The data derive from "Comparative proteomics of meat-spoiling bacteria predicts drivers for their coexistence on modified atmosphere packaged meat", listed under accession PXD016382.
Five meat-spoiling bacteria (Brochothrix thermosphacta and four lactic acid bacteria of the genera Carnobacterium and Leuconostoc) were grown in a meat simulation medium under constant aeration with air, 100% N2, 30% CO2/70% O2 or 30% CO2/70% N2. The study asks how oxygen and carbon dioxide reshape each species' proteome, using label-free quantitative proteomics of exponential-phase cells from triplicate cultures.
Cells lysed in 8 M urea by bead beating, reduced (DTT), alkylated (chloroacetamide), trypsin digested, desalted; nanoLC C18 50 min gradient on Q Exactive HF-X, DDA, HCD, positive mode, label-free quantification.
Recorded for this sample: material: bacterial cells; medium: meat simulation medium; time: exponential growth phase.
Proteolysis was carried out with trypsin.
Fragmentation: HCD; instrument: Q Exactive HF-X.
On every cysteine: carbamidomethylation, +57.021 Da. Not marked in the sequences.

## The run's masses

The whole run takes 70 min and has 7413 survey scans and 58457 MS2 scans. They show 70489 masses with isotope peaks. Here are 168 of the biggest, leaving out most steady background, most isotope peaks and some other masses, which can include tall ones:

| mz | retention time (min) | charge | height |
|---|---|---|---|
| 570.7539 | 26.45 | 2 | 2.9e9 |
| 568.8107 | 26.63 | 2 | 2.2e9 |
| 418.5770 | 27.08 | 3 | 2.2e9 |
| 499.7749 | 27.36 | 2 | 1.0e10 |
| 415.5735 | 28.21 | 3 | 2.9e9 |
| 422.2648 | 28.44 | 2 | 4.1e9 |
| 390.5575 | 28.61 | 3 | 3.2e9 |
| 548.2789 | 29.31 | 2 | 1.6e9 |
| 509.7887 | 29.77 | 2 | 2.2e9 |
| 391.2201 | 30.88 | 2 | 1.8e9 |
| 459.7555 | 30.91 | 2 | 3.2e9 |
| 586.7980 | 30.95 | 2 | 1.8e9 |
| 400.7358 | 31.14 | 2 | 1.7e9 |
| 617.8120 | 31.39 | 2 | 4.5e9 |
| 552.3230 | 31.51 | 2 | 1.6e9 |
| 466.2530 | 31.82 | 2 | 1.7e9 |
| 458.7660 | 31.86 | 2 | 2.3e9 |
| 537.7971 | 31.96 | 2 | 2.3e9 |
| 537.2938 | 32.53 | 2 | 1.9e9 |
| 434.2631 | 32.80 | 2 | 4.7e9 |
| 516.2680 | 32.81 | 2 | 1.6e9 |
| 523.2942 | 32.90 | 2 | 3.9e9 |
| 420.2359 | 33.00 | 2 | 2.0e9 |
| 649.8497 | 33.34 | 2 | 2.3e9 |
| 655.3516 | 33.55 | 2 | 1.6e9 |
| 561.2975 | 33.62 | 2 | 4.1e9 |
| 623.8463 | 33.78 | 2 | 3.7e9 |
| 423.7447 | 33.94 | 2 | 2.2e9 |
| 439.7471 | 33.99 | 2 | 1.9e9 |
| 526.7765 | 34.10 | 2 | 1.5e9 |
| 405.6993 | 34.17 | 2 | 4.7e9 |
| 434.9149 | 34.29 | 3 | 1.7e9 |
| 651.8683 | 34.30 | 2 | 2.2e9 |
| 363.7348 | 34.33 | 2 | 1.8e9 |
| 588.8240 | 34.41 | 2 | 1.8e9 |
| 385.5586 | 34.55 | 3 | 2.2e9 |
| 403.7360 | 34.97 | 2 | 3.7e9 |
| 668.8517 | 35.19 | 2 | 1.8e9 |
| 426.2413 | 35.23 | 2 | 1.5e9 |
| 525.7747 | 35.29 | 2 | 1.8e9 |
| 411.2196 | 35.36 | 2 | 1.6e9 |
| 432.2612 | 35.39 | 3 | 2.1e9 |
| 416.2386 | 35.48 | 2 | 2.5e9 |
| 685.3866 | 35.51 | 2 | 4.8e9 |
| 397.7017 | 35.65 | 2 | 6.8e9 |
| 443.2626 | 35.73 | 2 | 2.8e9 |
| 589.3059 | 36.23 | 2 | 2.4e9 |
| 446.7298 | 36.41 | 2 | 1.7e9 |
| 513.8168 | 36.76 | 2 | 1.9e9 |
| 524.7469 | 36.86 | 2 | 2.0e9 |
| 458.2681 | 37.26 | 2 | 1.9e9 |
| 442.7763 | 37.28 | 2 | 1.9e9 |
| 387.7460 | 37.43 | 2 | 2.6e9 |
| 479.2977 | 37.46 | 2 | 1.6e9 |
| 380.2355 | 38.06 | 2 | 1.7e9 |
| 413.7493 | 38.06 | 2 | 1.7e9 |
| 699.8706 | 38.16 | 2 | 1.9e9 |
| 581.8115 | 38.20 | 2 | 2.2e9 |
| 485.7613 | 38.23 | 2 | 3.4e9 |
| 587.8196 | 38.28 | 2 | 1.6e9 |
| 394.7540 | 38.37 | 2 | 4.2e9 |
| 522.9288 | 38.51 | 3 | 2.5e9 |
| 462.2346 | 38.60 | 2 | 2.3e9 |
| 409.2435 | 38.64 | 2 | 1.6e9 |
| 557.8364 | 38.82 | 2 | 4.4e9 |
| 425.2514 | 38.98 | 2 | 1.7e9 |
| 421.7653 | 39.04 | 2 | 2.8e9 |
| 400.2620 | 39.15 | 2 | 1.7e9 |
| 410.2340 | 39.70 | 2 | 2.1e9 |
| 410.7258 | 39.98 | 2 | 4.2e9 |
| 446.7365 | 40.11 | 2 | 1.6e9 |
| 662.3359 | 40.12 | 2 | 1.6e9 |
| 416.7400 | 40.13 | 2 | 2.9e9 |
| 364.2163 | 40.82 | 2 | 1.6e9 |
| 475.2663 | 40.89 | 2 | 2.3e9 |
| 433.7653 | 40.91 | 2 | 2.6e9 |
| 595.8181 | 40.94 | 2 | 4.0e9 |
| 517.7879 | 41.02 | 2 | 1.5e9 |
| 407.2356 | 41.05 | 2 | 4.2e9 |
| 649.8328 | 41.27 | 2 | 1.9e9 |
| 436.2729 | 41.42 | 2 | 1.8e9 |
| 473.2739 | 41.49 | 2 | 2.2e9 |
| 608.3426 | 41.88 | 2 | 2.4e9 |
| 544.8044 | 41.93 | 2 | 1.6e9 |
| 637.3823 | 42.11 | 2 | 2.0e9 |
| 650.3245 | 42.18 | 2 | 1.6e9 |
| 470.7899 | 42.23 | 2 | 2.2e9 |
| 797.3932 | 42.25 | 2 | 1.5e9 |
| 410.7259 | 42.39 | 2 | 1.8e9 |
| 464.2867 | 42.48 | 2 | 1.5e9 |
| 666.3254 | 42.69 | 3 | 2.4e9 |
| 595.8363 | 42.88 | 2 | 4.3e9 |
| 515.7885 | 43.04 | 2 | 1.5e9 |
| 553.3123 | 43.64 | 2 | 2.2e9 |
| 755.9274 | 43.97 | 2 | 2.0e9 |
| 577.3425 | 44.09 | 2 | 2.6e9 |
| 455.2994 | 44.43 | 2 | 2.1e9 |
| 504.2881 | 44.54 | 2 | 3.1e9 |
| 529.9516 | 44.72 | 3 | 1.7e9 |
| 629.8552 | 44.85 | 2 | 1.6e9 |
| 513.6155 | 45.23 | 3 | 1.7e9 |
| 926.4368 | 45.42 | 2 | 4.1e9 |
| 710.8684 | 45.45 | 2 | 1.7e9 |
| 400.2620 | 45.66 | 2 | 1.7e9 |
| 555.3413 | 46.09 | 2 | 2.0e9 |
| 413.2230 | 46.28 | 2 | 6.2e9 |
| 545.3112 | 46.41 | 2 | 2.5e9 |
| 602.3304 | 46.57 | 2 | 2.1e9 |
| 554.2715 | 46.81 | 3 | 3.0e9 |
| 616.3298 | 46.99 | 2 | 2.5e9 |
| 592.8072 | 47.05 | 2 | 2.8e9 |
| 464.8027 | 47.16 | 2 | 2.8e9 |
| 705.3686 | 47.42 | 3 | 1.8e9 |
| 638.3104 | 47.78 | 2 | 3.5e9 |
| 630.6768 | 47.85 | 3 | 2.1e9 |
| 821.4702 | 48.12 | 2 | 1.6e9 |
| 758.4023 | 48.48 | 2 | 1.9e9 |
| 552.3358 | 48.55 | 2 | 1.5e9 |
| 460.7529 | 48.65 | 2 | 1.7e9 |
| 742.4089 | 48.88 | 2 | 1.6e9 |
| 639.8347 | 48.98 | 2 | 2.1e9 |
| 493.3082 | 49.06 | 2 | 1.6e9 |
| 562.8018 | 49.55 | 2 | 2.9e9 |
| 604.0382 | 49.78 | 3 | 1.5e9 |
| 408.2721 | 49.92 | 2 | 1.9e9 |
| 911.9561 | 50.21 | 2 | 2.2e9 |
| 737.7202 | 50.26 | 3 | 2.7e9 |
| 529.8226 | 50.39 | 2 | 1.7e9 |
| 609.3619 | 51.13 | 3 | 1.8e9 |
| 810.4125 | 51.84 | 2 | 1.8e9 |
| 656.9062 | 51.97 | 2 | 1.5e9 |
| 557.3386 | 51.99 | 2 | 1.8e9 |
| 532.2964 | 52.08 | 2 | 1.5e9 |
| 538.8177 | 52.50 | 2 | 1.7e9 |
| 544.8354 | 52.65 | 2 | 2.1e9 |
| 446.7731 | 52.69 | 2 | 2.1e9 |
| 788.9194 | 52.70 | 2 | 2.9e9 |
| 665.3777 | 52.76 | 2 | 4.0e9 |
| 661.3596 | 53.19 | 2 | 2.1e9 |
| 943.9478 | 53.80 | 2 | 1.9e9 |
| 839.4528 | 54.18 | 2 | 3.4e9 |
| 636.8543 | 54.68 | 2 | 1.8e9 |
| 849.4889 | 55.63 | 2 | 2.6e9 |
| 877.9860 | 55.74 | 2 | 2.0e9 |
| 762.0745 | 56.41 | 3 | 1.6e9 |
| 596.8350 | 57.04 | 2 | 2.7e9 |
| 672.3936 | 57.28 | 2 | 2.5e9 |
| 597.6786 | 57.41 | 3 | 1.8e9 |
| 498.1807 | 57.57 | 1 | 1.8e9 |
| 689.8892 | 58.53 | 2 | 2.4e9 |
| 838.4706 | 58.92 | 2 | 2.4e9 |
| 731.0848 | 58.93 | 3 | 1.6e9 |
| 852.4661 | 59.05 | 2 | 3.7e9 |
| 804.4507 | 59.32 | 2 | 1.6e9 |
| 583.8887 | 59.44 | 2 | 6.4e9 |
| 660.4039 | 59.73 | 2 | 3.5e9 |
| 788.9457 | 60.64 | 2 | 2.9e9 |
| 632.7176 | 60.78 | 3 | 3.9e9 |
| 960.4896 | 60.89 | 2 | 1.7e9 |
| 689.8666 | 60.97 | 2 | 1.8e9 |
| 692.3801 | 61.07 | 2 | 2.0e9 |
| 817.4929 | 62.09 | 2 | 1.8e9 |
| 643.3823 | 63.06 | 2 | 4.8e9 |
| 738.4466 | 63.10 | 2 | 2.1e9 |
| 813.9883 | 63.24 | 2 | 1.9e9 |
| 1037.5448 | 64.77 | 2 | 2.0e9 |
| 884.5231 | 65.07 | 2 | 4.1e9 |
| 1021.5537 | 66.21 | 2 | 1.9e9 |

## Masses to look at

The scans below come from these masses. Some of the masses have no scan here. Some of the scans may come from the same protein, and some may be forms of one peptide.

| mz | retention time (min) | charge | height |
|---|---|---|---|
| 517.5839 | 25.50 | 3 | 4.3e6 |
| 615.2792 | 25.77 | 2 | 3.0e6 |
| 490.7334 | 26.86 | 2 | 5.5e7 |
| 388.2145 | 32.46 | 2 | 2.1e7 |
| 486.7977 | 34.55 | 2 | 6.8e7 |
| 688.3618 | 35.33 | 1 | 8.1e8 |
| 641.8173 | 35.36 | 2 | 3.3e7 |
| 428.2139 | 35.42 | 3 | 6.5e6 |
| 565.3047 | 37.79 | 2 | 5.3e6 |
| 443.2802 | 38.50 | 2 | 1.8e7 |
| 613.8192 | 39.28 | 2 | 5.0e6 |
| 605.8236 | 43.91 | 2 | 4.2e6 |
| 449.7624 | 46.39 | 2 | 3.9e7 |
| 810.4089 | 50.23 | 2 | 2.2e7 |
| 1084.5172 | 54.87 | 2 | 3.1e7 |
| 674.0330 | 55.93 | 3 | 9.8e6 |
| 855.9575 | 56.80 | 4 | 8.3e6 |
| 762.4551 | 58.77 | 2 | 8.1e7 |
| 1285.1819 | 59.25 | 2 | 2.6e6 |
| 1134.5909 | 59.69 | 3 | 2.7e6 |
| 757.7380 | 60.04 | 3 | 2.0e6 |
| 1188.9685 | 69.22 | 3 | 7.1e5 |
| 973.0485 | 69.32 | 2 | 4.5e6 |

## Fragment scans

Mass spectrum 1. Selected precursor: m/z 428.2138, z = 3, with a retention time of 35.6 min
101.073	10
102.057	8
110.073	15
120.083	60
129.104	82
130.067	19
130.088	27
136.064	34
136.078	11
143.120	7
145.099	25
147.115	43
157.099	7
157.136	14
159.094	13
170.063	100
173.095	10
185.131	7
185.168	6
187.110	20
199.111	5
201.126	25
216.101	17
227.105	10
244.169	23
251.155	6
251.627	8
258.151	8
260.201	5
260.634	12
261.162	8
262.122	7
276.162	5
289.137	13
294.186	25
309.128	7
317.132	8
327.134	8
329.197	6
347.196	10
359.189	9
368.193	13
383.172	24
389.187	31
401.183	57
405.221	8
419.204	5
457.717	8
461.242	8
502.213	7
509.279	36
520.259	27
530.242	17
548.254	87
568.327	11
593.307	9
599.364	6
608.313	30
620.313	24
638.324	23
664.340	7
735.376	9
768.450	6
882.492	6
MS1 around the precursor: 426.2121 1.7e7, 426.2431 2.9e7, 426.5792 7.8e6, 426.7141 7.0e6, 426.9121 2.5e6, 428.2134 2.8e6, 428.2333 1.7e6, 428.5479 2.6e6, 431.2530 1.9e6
Fragment assignments: imm(Q) 101.073; a1 102.057; imm(F) 120.083; y1-H2O 129.104; y1-NH3 130.088; y1 147.115; y2 294.186; y6-H2O^2+ 359.189; y6^2+ 368.193; b3-H2O 383.172; b3 401.183; y3-NH3 405.221; y4 509.279; a4 520.259; b4-H2O 530.242; b4 548.254; y5-H2O 620.313; y5 638.324; y6 735.376
Best candidate: ERDFPESQFK
ID confidence: 0.99
Lower-ranked matches: -

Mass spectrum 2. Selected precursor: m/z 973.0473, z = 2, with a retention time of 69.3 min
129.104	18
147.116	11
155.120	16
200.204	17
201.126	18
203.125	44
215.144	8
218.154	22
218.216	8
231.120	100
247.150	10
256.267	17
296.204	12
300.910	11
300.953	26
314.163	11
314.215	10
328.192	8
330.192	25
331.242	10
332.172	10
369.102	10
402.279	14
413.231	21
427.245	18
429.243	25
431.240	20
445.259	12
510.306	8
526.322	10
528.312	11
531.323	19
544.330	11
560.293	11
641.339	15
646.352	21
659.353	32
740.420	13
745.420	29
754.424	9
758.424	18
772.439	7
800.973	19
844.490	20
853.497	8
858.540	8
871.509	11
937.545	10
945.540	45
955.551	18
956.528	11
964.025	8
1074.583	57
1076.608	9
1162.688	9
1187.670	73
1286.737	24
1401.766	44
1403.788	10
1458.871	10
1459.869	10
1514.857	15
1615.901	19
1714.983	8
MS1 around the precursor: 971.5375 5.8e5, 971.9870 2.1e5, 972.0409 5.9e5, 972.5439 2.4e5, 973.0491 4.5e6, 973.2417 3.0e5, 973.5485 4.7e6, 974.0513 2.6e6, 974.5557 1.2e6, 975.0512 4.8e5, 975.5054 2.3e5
Fragment assignments: y1-H2O 129.104; y1 147.116; y2-NH3 201.126; a2 203.125; internal-TL 215.144; y2 218.154; b2 231.120; y3-NH3 314.215; internal-LDV 328.192; b3 330.192; y3 331.242; internal-MVT 332.172; y4 402.279; b4-H2O 413.231; internal-VTLD 429.243; b4 431.240; y5 531.323; b5 544.330; b6-H2O 641.339; y6 646.352; b6 659.353; b7-H2O 740.420; y7 745.420; b7 758.424; y8 844.490; b8-H2O 853.497; b8 871.509; y9 945.540; y10 1074.583; y11 1187.670; y12 1286.737; y13 1401.766; y14 1514.857; y15 1615.901; y16 1714.983
Best candidate: VMVTLDVLETVVDEAIAK
ID confidence: 0.99
Lower-ranked matches: -

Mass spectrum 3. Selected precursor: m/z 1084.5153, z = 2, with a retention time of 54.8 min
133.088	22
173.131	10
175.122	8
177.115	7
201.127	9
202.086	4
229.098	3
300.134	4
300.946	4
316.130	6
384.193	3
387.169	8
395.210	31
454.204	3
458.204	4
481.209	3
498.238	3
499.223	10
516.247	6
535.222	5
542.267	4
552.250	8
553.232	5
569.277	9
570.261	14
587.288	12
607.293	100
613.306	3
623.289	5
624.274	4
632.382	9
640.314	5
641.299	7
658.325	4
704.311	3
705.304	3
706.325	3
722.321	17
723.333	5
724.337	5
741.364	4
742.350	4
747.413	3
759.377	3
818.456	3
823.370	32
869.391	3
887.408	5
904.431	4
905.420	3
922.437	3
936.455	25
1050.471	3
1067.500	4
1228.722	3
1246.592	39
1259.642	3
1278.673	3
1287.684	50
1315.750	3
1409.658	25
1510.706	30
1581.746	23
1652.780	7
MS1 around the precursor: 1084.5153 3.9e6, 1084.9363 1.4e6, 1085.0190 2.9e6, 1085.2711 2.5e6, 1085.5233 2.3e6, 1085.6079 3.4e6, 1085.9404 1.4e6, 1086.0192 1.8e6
Fragment assignments: a2 173.131; y1 175.122; b2 201.127; internal-SN 202.086; internal-NN 229.098; internal-NNA 300.134; internal-SNN 316.130; b4-H2O 384.193; internal-SNNA 387.169; y3 395.210; b5-H2O 498.238; b5-NH3 499.223; b5 516.247; y9^2+ 542.267; b6-H2O 569.277; b6-NH3 570.261; b6 587.288; y5 607.293; b7-H2O 640.314; b7-NH3 641.299; b7 658.325; y6-H2O 704.311; y6 722.321; b8-H2O 741.364; b8-NH3 742.350; b8 759.377; y7 823.370; b9-H2O 904.431; b9-NH3 905.420; b9 922.437; y8 936.455; b10-H2O 1067.500; y10 1246.592; y11 1409.658; y12 1510.706; y13 1581.746; y14 1652.780
Best candidate: SLSNNAATYYFITDPDGYR
ID confidence: 0.99
Lower-ranked matches: -

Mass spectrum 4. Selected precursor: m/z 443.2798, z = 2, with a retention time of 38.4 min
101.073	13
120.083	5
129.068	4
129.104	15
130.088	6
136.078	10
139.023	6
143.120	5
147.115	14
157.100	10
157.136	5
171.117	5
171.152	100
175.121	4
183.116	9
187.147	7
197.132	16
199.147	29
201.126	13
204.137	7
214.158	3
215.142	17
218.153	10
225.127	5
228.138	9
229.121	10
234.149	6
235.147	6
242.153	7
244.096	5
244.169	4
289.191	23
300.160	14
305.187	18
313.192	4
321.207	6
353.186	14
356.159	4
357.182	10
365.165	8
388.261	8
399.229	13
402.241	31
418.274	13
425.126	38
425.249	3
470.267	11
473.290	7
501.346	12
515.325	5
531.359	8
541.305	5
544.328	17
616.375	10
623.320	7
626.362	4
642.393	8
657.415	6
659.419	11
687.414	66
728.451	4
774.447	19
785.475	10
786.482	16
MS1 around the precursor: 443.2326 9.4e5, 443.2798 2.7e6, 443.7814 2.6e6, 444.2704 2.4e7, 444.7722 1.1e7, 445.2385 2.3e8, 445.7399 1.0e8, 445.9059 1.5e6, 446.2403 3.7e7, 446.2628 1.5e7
Fragment assignments: y1-H2O 129.104; y1-NH3 130.088; y1 147.115; a2 171.152; b2 199.147; y2-NH3 201.126; y2 218.153; internal-VAA 242.153; y3 289.191; internal-ADL 300.160; y4 388.261; internal-VADL 399.229; y5 501.346; y6 616.375; y7 687.414; y8 786.482
Best candidate: VVADLVAAK
ID confidence: 0.99
Lower-ranked matches: -

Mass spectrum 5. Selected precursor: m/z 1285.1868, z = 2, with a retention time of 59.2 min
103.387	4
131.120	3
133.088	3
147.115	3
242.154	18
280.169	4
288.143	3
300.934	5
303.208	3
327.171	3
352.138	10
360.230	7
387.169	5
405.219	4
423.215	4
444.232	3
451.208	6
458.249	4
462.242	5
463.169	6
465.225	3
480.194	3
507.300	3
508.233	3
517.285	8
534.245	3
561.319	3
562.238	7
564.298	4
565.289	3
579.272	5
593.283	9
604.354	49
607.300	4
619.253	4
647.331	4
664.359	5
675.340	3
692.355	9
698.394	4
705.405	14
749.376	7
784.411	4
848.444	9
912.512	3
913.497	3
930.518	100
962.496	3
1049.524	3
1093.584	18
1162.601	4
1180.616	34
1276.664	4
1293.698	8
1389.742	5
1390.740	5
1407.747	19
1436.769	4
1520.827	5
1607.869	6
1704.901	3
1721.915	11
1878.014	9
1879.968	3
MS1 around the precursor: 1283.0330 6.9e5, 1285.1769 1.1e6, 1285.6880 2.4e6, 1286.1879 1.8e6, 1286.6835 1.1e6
Fragment assignments: y1 147.115; b2 242.154; internal-GMV 288.143; y3 303.208; internal-PQT 327.171; internal-YGM 352.138; y4 360.230; b3 405.219; b4-H2O 444.232; internal-YGMV 451.208; internal-PFGGV 458.249; b4 462.242; y5 507.300; a5 565.289; b5 593.283; y6 604.354; a6 664.359; b6 692.355; y7 705.405; b7 749.376; b8 848.444; y9-H2O 912.512; y9-NH3 913.497; y9 930.518; b9 962.496; b10 1049.524; y10 1093.584; b11 1162.601; y11 1180.616; precursor-NH3^2+ 1276.664; y12 1293.698; b13 1389.742; b13 iso1 1390.740; y13 1407.747; y14 1520.827; y15 1607.869; y16 1721.915; y18 1878.014
Best candidate: LQYGMVGVNSINISYPQTPFGGVK
ID confidence: 0.90
Lower-ranked matches: -

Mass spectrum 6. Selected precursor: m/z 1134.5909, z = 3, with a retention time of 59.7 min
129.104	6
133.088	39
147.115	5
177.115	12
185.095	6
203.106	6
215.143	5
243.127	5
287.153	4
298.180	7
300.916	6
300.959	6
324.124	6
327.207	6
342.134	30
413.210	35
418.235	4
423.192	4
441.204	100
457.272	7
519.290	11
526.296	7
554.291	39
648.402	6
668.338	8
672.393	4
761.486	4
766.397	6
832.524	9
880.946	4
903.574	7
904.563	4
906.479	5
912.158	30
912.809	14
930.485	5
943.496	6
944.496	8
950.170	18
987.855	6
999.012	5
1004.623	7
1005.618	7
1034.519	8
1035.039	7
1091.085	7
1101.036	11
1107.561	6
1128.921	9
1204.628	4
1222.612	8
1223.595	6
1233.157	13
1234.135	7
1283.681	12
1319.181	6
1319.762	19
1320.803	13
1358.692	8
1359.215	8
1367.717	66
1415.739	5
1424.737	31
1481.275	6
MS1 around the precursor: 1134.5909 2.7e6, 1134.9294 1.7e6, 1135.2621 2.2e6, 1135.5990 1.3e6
Fragment assignments: y1-H2O 129.104; y1 147.115; a2 185.095; internal-IT 215.143; b3-H2O 324.124; internal-VIN 327.207; b3 342.134; a4 413.210; y4 418.235; b4-H2O 423.192; b4 441.204; y5 519.290; a5 526.296; b5 554.291; b6 668.338; y17^2+ 880.946; y18^2+ 930.485; y9-NH3 943.496; y9-NH3 iso1 944.496; y19^2+ 999.012; y20^2+ 1034.519; y21^2+ 1091.085; precursor-NH3^3+ 1128.921; y23^2+ 1204.628; y24^2+ 1233.157; y25^2+ 1283.681; y26^2+ 1319.181; y27-H2O^2+ 1358.692; y27-NH3^2+ 1359.215; y27^2+ 1367.717; y28-H2O^2+ 1415.739; y28^2+ 1424.737; y29^2+ 1481.275
Best candidate: (pyro)-QTEVINPATGQVIAHVANAGEKETEQAITAAEK
ID confidence: 0.90
Lower-ranked matches: -

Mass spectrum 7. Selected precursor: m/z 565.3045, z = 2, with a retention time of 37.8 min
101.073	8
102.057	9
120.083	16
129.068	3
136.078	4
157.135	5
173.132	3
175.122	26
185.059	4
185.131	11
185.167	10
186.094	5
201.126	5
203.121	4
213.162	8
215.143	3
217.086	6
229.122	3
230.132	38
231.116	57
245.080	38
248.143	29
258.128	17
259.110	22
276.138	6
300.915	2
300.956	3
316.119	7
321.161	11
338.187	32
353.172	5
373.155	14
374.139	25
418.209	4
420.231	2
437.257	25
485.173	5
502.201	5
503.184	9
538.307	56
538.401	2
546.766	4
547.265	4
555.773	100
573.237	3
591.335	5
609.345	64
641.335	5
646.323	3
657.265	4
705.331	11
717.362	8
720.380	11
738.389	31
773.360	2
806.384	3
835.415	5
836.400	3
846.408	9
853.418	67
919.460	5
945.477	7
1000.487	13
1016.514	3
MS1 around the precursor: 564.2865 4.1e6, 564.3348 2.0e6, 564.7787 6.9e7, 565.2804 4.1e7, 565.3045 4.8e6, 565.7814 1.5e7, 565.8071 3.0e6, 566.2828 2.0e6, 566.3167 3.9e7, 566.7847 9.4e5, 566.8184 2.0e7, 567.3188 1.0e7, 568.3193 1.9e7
Fragment assignments: imm(Q) 101.073; imm(E) 102.057; a2 157.135; y1 175.122; b2 185.131; y5 646.323; y6 717.362; y7 846.408; y8 945.477; y9 1016.514
Best candidate: IAVEADDLQR
ID confidence: 0.85
Lower-ranked matches: anything else (confidence 0.15)

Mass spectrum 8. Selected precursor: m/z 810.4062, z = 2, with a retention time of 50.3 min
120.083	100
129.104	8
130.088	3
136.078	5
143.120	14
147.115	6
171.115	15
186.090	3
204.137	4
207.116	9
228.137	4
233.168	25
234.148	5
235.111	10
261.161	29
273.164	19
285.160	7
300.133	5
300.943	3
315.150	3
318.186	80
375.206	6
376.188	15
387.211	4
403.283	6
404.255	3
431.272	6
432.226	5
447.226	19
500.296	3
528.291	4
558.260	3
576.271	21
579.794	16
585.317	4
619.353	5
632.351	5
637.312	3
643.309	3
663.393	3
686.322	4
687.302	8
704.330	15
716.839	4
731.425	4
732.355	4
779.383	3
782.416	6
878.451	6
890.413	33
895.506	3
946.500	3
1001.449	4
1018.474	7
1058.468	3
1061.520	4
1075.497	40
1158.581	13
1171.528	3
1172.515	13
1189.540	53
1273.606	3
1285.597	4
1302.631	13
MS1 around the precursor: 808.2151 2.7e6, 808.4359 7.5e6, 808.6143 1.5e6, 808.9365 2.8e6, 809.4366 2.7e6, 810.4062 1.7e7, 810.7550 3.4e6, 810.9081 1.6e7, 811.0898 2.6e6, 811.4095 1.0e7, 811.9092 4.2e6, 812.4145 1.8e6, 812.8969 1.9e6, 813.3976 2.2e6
Fragment assignments: imm(F) 120.083; y1-H2O 129.104; y1-NH3 130.088; a2 143.120; y1 147.115; b2 171.115; internal-GQ 186.090; y2 204.137; internal-IN 228.137; y3 261.161; internal-ING 285.160; internal-NGQ 300.133; internal-QW 315.150; b3 318.186; internal-FIN 375.206; y4 376.188; b4 431.272; y5 447.226; b5-NH3 528.291; y6-H2O 558.260; y6 576.271; b6-NH3 585.317; y12-NH3^2+ 643.309; y7-H2O 686.322; y7-NH3 687.302; y7 704.330; y13-NH3^2+ 716.839; y8 890.413; y9-NH3 1001.449; y9 1018.474; y10-NH3 1058.468; y10 1075.497; y11-H2O 1171.528; y11-NH3 1172.515; y11 1189.540; y12-NH3 1285.597; y12 1302.631
Best candidate: GLFINGQWQEADGGK
ID confidence: 0.99
Lower-ranked matches: -
Likely also present: KFDAAVVANADNTSELYSQAVSK, 3+, precursor 810.08. Ions: y2 234.148; y4 404.255; y6 619.353; b6 632.351; y7 782.416; y8 895.506

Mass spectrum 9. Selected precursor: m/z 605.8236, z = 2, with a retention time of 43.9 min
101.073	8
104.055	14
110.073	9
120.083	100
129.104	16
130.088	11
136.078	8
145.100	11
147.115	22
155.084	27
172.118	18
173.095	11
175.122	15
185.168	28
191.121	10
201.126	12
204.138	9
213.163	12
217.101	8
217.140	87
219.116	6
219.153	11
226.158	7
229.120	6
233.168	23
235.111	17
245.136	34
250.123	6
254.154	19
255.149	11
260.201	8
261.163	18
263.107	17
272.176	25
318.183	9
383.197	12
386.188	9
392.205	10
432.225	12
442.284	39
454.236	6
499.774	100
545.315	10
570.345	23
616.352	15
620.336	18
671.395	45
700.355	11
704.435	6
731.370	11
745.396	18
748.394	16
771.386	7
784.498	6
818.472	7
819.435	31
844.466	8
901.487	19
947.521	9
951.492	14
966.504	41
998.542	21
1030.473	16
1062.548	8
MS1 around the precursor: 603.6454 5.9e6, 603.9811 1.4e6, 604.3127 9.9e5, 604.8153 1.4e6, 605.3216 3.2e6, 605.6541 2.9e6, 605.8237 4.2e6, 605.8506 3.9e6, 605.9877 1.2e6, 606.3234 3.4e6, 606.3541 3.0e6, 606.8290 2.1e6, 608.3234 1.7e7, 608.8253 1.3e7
Fragment assignments: imm(Q) 101.073; imm(M) 104.055; imm(F) 120.083; y1-H2O 129.104; y1-NH3 130.088; y1 147.115; a2 217.140; b2 245.136; b3 392.205; y6 620.336; y7-NH3 731.370; y7 748.394; y8 819.435; y9 966.504
Best candidate: MLFAQSADTVK
ID confidence: 0.90
Lower-ranked matches: -
Likely also present: TFHTGGVAGSDITQGLPR, 3+, precursor 605.32. Ions: y1 175.122; y2 272.176; b3 386.188; y4 442.284; y5 570.345; y6 671.395; b7 700.355; b8 771.386; b11 1030.473

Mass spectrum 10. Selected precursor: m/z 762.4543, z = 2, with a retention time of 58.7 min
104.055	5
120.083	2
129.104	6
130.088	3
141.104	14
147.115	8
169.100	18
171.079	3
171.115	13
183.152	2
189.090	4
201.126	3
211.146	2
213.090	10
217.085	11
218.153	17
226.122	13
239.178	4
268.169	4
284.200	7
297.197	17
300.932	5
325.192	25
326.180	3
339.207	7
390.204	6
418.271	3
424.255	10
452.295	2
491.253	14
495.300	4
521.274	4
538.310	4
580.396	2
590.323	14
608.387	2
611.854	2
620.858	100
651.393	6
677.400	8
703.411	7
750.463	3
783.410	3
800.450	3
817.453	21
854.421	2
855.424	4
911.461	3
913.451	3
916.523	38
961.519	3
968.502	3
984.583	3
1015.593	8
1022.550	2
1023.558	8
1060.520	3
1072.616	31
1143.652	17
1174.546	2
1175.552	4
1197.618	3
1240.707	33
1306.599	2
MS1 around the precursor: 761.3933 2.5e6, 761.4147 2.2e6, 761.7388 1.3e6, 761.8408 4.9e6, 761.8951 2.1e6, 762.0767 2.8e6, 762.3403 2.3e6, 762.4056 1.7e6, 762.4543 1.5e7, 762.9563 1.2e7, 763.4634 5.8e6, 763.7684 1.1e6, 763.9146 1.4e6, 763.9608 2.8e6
Fragment assignments: y1-H2O 129.104; y1-NH3 130.088; internal-PA-CO 141.104; y1 147.115; internal-PA 169.100; b2 171.115; internal-LP-CO 183.152; y2-NH3 201.126; internal-LP 211.146; y2 218.153; internal-PAG 226.122; internal-GLP 268.169; b3 284.200; internal-PAGV 325.192; internal-GLPA 339.207; y4 390.204; b5 452.295; y5 491.253; internal-PAGVVN 538.310; y6 590.323; b7 608.387; y13-H2O^2+ 611.854; y13^2+ 620.858; y14^2+ 677.400; y7 703.411; y8 817.453; y9 916.523; y10 1015.593; y11 1072.616; y12 1143.652; y13 1240.707
Best candidate: IGLPAGVVNIVTGDAK
ID confidence: 0.99
Lower-ranked matches: -

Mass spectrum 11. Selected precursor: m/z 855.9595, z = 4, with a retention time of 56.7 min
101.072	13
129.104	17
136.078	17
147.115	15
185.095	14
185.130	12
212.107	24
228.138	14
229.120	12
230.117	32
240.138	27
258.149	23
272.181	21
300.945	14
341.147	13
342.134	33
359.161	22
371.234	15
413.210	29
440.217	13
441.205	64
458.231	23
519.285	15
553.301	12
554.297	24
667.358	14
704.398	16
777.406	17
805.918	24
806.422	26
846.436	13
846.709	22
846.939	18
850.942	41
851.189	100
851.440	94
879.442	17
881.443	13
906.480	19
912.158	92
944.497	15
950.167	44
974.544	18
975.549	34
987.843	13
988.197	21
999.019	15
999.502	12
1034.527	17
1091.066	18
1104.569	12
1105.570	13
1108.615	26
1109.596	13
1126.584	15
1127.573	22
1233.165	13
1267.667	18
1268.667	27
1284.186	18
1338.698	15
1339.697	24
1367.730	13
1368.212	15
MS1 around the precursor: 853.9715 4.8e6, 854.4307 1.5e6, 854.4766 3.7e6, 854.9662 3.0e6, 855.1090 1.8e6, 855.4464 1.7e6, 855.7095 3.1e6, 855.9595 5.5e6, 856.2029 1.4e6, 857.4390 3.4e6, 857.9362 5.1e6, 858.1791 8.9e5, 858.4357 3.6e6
Fragment assignments: a1 101.072; y1-H2O 129.104; y1 147.115; b2-H2O 212.107; b2 230.117; y2-H2O 258.149; b3-H2O 341.147; b3-NH3 342.134; b3 359.161; b4-H2O 440.217; b4-NH3 441.205; b4 458.231; y5 519.285; b5-H2O 553.301; internal-PATGQV 554.297; b6-H2O 667.358; precursor-H2O^4+ 850.942; precursor-NH3^4+ 851.189; precursor-NH3^4+ iso1 851.440; y27^3+ 912.158; y28^3+ 950.167; y19^2+ 999.019; y20^2+ 1034.527; y21^2+ 1091.066; y24^2+ 1233.165; y27^2+ 1367.730
Best candidate: QTEVINPATGQVIAHVANAGEKETEQAITAAEK via the M+2 peak
ID confidence: 0.85
Lower-ranked matches: anything else (confidence 0.15)

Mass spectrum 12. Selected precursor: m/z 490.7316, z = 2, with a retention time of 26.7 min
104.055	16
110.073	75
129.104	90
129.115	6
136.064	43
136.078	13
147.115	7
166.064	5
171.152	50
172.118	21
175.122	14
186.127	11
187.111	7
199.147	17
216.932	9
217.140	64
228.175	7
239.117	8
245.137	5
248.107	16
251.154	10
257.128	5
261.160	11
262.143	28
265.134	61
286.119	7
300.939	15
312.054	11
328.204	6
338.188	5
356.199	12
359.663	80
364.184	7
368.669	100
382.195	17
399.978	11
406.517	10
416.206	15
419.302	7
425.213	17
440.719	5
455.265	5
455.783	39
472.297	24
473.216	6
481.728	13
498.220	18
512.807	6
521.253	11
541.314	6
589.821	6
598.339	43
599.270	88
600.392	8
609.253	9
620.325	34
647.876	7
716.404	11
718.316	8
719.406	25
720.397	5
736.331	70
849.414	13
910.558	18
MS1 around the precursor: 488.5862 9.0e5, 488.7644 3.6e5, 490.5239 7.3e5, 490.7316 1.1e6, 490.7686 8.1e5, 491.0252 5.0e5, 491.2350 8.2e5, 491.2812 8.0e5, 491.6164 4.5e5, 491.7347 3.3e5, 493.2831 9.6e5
Fragment assignments: imm(M) 104.055; imm(H) 110.073; imm(R) 129.115; imm(Y) 136.078; y1 175.122; a2 217.140; internal-HT 239.117; b2 245.137; internal-LH 251.154; y2 338.188; y5-H2O^2+ 359.663; b3-H2O 364.184; y5^2+ 368.669; b3 382.195; y6-H2O^2+ 416.206; y6^2+ 425.213; precursor-H2O^2+ 481.728; y3 498.220; y4 599.270; y5-H2O 718.316; y5 736.331; y6 849.414
Best candidate: MLHTCYR
ID confidence: 0.99
Lower-ranked matches: -

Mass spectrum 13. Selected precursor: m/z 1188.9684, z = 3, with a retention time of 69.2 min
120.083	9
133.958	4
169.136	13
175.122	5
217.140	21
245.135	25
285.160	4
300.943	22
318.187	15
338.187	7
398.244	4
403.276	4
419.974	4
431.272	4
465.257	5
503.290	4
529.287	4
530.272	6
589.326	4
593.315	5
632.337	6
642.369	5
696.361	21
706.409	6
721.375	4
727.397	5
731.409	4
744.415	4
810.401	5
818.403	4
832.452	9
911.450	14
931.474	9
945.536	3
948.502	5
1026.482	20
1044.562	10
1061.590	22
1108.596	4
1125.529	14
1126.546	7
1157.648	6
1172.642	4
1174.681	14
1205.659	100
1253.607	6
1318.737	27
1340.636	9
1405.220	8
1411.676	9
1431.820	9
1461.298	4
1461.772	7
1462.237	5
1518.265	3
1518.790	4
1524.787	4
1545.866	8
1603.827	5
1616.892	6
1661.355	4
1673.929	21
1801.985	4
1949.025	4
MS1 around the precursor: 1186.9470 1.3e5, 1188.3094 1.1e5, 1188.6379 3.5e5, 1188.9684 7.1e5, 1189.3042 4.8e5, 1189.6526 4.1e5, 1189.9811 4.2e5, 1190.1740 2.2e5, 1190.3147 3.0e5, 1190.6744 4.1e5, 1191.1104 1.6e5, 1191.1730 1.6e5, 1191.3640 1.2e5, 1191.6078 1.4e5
Fragment assignments: imm(F) 120.083; y1 175.122; a2 217.140; b2 245.135; internal-ING 285.160; y2 338.187; internal-INGL 398.244; b5 529.287; b6 642.369; y5 696.361; y6 810.401; y7 911.450; y8 1026.482; y10 1253.607; y11 1340.636; y24^2+ 1405.220; y12 1411.676; y28^2+ 1603.827
Best candidate: IMINGLITLLQEQ(deam)HSISFIASQVDTNPFNYR via the M+1 peak
ID confidence: 0.45
Lower-ranked matches: IMINGLITLLQ(deam)EQHSISFIASQVDTNPFNYR via the M+1 peak (confidence 0.40); anything else (confidence 0.15)

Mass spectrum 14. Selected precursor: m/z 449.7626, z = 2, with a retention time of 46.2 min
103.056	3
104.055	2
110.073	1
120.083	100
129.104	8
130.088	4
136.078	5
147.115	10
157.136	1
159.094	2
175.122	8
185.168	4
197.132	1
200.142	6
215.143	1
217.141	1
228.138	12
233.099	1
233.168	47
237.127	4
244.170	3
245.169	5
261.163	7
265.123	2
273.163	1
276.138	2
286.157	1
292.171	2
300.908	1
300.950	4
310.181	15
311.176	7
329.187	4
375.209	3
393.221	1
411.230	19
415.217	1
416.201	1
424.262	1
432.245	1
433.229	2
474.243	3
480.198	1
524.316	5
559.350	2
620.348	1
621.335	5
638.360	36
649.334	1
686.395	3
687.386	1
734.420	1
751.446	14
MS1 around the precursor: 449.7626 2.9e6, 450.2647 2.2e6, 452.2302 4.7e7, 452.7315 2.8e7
Fragment assignments: imm(F) 120.083; y1-H2O 129.104; y1-NH3 130.088; imm(Y) 136.078; y1 147.115; internal-IT-H2O 197.132; internal-LN-CO 200.142; internal-IT 215.143; internal-LN 228.138; a2 233.168; internal-TY-CO 237.127; b2 261.163; internal-TY 265.123; y2-H2O 292.171; y2 310.181; internal-NIT-H2O 311.176; internal-NIT 329.187; b3 375.209; y3-H2O 393.221; y3 411.230; y4 524.316; y5-H2O 620.348; y5-NH3 621.335; y5 638.360; y6-NH3 734.420; y6 751.446
Best candidate: FLNITYK
ID confidence: 0.99
Lower-ranked matches: -

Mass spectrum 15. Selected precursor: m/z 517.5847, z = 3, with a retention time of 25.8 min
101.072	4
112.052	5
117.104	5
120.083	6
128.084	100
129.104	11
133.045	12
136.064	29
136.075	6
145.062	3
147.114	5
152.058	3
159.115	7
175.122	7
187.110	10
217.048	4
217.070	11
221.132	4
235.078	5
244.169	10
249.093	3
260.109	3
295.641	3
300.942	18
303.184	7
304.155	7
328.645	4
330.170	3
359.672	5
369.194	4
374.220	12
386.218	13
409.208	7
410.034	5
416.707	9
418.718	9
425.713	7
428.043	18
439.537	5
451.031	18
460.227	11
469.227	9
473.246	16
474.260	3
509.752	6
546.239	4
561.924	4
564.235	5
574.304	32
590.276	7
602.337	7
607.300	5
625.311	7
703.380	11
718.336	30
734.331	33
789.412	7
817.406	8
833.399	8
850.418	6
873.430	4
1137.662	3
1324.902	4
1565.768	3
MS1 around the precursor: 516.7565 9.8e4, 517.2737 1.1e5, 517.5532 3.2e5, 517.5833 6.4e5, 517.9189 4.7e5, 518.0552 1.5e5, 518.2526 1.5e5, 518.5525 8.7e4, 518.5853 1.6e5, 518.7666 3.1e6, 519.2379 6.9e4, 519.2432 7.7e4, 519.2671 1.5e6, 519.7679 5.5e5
Fragment assignments: imm(Q) 101.072; imm(F) 120.083; imm(C(cam)) 133.045; y1 175.122; b5^2+ 295.641; b6^2+ 359.672; y3-NH3 369.194; y3 386.218; b7^2+ 409.208; y9^2+ 509.752; y5 574.304; b5 590.276; b6 718.336; y6 734.331; a7 789.412; b7 817.406; y7 833.399
Best candidate: FRNN(deam)GQVCTSPNR
ID confidence: 0.75
Lower-ranked matches: FRN(deam)NGQVCTSPNR (confidence 0.20)

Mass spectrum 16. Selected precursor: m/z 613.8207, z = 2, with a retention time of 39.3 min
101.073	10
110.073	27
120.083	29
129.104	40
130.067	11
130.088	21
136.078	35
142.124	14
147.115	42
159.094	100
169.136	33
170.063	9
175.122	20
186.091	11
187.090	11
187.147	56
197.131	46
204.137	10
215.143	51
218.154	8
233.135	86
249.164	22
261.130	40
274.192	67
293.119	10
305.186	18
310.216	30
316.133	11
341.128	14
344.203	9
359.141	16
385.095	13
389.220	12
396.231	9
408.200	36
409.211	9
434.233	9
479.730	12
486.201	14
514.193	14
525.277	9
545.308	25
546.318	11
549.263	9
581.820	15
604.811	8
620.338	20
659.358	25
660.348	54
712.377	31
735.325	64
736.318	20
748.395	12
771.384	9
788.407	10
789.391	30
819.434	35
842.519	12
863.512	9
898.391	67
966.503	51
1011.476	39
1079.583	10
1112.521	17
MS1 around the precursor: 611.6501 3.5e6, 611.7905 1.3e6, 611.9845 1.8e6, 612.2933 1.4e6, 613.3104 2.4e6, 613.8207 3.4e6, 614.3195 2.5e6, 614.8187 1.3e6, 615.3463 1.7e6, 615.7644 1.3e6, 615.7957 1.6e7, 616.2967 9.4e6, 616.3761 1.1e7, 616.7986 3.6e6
Relative to scan 9, the neutral mass is about 15.99 Da heavier. Recurring here: scan 9's y1, y6, y7, y8 and y9. Shifted by that mass: that scan's b2 to 261.130, b3 to 408.200.
Fragment assignments: imm(Q) 101.073; imm(F) 120.083; y1-H2O 129.104; y1-NH3 130.088; y1 147.115; b2-CH4SO 197.131; a2 233.135; b2 261.130; b3-CH4SO 344.203; b3 408.200; precursor-CH4SO^2+ 581.820; precursor-H2O^2+ 604.811; y6 620.338; y7 748.395; y8 819.434; y9 966.503; y10 1079.583
Best candidate: M(ox)LFAQSADTVK
ID confidence: 0.99
Lower-ranked matches: -
Likely also present: ITLYGEDEASK, 2+, precursor 613.31. Ions: b2 215.143; y3 305.186; y4 434.233; y5 549.263; y7 735.325; y8 898.391; y9 1011.476; y10 1112.521

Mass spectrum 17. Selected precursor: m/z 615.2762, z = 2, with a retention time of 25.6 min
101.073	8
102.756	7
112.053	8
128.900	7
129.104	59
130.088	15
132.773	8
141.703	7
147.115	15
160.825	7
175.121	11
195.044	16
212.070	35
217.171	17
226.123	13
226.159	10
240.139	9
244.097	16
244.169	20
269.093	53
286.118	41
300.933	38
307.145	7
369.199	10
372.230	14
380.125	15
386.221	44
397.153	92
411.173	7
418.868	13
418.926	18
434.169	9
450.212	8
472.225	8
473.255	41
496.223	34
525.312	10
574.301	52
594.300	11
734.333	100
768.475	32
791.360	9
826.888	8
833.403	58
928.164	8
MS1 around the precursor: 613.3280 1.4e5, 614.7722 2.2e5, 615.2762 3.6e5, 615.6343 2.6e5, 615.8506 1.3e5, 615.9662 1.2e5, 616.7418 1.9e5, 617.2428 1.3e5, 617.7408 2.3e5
Fragment assignments: imm(Q) 101.073; y1 175.121; b2-NH3 195.044; b2 212.070; b3 269.093; y3-NH3 369.199; b4-NH3 380.125; y3 386.221; b4 397.153; y8-H2O^2+ 472.225; y4 473.255; b5 496.223; y5 574.301; y6 734.333; y7 833.403
Best candidate: N(-nh3)NGQVCTSPNR
ID confidence: 0.35
Lower-ranked matches: NN(-nh3)GQVCTSPNR (confidence 0.35); anything else (confidence 0.30)

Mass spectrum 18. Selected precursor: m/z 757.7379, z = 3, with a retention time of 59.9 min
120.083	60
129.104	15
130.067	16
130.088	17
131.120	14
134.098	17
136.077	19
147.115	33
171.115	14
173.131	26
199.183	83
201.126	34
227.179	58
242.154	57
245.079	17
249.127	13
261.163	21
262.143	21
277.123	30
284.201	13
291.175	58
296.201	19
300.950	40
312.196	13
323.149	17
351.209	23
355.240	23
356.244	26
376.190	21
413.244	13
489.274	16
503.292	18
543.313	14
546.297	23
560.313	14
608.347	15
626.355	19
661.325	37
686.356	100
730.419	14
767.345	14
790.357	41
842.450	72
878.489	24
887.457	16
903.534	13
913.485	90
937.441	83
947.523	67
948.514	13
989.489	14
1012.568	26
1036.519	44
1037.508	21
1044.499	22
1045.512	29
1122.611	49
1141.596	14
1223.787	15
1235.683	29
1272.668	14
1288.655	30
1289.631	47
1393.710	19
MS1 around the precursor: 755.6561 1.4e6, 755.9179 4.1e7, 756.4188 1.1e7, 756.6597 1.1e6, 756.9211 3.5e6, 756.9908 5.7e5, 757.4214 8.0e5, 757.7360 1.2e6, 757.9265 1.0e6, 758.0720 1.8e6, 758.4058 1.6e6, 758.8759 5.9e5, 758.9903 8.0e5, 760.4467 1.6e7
Fragment assignments: imm(F) 120.083; y1-H2O 129.104; y1-NH3 130.088; y1 147.115; a2 173.131; b2 201.126; y2 262.143; b3-H2O 296.201; internal-GGHA 323.149; internal-VFE 376.190; internal-LELG 413.244; y5 546.297; y6 661.325; b9 878.489; y8 937.441; y9 1036.519; b11 1122.611; b12 1235.683; y12 1393.710
Best candidate: LSLELGGHAPFIVFEDANVDK
ID confidence: 0.99
Lower-ranked matches: -
Likely also present: ILFEVAGVPEDVAR, 2+, precursor 757.92. Ions: b2 227.179; b4 503.292; y6 686.356; b7 730.419; y8 842.450; y9 913.485; y11 1141.596

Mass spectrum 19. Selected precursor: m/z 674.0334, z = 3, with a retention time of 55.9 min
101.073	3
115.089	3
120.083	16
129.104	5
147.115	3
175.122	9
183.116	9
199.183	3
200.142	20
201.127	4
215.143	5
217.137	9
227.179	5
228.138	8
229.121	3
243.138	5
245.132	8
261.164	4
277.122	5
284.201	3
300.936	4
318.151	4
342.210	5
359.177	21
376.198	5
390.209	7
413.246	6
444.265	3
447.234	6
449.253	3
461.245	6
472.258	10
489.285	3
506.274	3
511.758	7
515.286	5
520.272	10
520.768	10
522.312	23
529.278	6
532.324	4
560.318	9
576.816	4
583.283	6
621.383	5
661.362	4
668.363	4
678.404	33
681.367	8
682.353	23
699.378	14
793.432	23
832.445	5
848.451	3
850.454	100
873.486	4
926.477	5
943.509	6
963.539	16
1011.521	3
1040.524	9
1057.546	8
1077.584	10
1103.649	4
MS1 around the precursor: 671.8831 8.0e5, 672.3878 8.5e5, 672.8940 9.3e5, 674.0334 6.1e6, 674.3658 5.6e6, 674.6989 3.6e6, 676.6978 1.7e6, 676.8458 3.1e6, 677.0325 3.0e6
Fragment assignments: a1 101.073; imm(F) 120.083; y1 175.122; a2 200.142; internal-EV-CO 201.127; internal-PF-CO 217.137; b2 228.138; internal-EV 229.121; internal-PF 245.132; internal-FI 261.164; internal-PFN 359.177; b7-NH3^2+ 390.209; b8^2+ 472.258; b9-H2O^2+ 520.272; b9-NH3^2+ 520.768; y4 522.312; b9^2+ 529.278; b10-H2O^2+ 576.816; b5-NH3 583.283; y5 621.383; y12^2+ 661.362; y6 678.404; b6-H2O 681.367; b6-NH3 682.353; b6 699.378; y7 793.432; y8-H2O 832.445; y8 850.454; b8-NH3 926.477; b8 943.509; y9 963.539; b9-NH3 1040.524; b9 1057.546; y10 1077.584
Best candidate: QVDKEVPFNIGDGVSFIR
ID confidence: 0.99
Lower-ranked matches: -

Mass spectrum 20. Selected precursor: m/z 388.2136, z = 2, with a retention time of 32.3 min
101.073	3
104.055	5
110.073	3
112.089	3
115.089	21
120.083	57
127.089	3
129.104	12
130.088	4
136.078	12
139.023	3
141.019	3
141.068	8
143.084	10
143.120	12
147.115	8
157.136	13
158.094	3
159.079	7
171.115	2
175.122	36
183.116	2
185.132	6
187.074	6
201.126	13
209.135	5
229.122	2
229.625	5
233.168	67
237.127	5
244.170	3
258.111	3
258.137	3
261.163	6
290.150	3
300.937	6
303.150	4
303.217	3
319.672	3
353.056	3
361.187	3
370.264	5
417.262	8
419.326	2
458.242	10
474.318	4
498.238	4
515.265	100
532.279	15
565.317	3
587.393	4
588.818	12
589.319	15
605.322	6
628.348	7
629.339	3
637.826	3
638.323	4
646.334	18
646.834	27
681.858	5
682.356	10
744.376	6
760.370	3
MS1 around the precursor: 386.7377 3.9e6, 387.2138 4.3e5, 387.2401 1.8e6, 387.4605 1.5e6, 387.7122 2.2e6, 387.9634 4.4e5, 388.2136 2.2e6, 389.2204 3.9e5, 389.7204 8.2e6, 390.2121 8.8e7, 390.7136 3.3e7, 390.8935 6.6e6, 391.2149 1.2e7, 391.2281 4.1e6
Fragment assignments: imm(R-NH3) 112.089; imm(F) 120.083; internal-IG-CO 143.120; y1-NH3 158.094; internal-AD-CO 159.079; internal-IG 171.115; y1 175.122; internal-AD 187.074; y4^2+ 229.625; a2 233.168; y5^2+ 258.137; b2 261.163; y2 290.150; y3 361.187; y4 458.242; y5-NH3 498.238; y5 515.265; y6 628.348
Best candidate: FIGPADR
ID confidence: 0.99
Lower-ranked matches: -

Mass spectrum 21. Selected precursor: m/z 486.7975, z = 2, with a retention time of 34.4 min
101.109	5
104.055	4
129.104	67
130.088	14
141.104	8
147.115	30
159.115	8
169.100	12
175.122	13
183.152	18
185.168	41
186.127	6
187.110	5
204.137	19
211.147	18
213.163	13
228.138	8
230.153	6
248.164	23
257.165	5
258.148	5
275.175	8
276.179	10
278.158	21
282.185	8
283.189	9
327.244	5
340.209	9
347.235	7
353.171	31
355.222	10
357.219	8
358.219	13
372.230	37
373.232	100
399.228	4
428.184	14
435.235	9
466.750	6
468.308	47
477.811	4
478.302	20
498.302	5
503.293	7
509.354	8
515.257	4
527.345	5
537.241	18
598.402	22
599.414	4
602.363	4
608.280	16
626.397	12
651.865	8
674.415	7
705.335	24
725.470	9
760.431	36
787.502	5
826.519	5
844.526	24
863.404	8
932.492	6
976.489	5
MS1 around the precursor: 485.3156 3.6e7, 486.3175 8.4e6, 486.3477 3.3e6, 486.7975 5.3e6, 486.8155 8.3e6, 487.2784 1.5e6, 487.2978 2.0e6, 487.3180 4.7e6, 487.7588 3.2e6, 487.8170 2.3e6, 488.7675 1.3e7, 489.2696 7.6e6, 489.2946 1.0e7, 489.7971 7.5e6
Fragment assignments: y1-NH3 130.088; y1 147.115; a2 185.168; b2 213.163; b3-H2O 282.185; y3-NH3 357.219; y7 760.431
Best candidate: LVSAVEQVK
ID confidence: 0.75
Lower-ranked matches: anything else (confidence 0.25)

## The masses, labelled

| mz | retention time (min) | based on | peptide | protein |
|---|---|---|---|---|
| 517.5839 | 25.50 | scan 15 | FRNN(deam)GQVCTSPNR (site uncertain) | davD |
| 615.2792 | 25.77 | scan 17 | N(-nh3)NGQVCTSPNR (only a guess) | davD, if the peptide is right |
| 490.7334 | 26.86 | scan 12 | MLHTCYR | Aldoketomutase (A0A1D2L2M7) |
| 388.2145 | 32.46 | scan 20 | FIGPADR | GTP cyclohydrolase 1 type 2 homolog (A0A2X0Q454) |
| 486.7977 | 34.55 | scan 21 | LVSAVEQVK (uncertain) | davD, if the peptide is right |
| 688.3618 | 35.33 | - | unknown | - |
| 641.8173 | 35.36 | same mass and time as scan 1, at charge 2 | ERDFPESQFK | Aldoketomutase (A0A1D2L2M7) |
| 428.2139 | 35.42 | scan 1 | ERDFPESQFK | Aldoketomutase (A0A1D2L2M7) |
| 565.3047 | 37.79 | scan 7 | IAVEADDLQR | Aldoketomutase (A0A1D2L2M7) |
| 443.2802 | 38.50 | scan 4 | VVADLVAAK | davD |
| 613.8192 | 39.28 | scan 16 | M(ox)LFAQSADTVK | davD |
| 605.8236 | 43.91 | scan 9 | MLFAQSADTVK | davD |
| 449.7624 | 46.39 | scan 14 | FLNITYK | davD |
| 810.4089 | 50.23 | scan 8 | GLFINGQWQEADGGK | davD |
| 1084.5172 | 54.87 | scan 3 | SLSNNAATYYFITDPDGYR | Aldoketomutase (A0A1D2L2M7) |
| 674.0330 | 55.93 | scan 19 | QVDKEVPFNIGDGVSFIR | DUF2187 domain-containing protein (A0A1D2KIE5) |
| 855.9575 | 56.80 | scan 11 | QTEVINPATGQVIAHVANAGEKETEQAITAAEK via the M+2 peak | davD |
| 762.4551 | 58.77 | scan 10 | IGLPAGVVNIVTGDAK | davD |
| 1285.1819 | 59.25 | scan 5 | LQYGMVGVNSINISYPQTPFGGVK | davD |
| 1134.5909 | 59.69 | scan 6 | (pyro)-QTEVINPATGQVIAHVANAGEKETEQAITAAEK | davD |
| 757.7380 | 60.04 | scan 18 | LSLELGGHAPFIVFEDANVDK | davD |
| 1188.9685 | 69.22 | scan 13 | IMINGLITLLQEQ(deam)HSISFIASQVDTNPFNYR via the M+1 peak (uncertain) | GTP cyclohydrolase 1 type 2 homolog (A0A2X0Q454) |
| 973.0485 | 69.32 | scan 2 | VMVTLDVLETVVDEAIAK | GTP cyclohydrolase 1 type 2 homolog (A0A2X0Q454) |

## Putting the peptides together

- Scans 1, 3, 7 and 12: 4 peptides of Aldoketomutase (CNY62_04295, A0A1D2L2M7). These scans cover residues 5-11, 33-42, 78-87 and 104-122 of its 129 residues.
- Scans 2, 13 and 20: 3 peptides of GTP cyclohydrolase 1 type 2 homolog (BTBSAS_230030, A0A2X0Q454). These scans cover residues 40-57, 169-175 and 232-262 of its 262 residues.
- Scans 4, 5, 6, 8, 9, 10, 11, 14, 15, 16 and 18: 9 peptides of Glutarate-semialdehyde dehydrogenase DavD (Ortholog succinate-semialdehyde dehydrogenase, gene gabD) (davD, A0A2X0R7P5). These scans cover residues 16-63, 202-217, 243-253, 255-297, 440-463 and 484-490 of its 491 residues. Scans 17 and 21 may belong here too.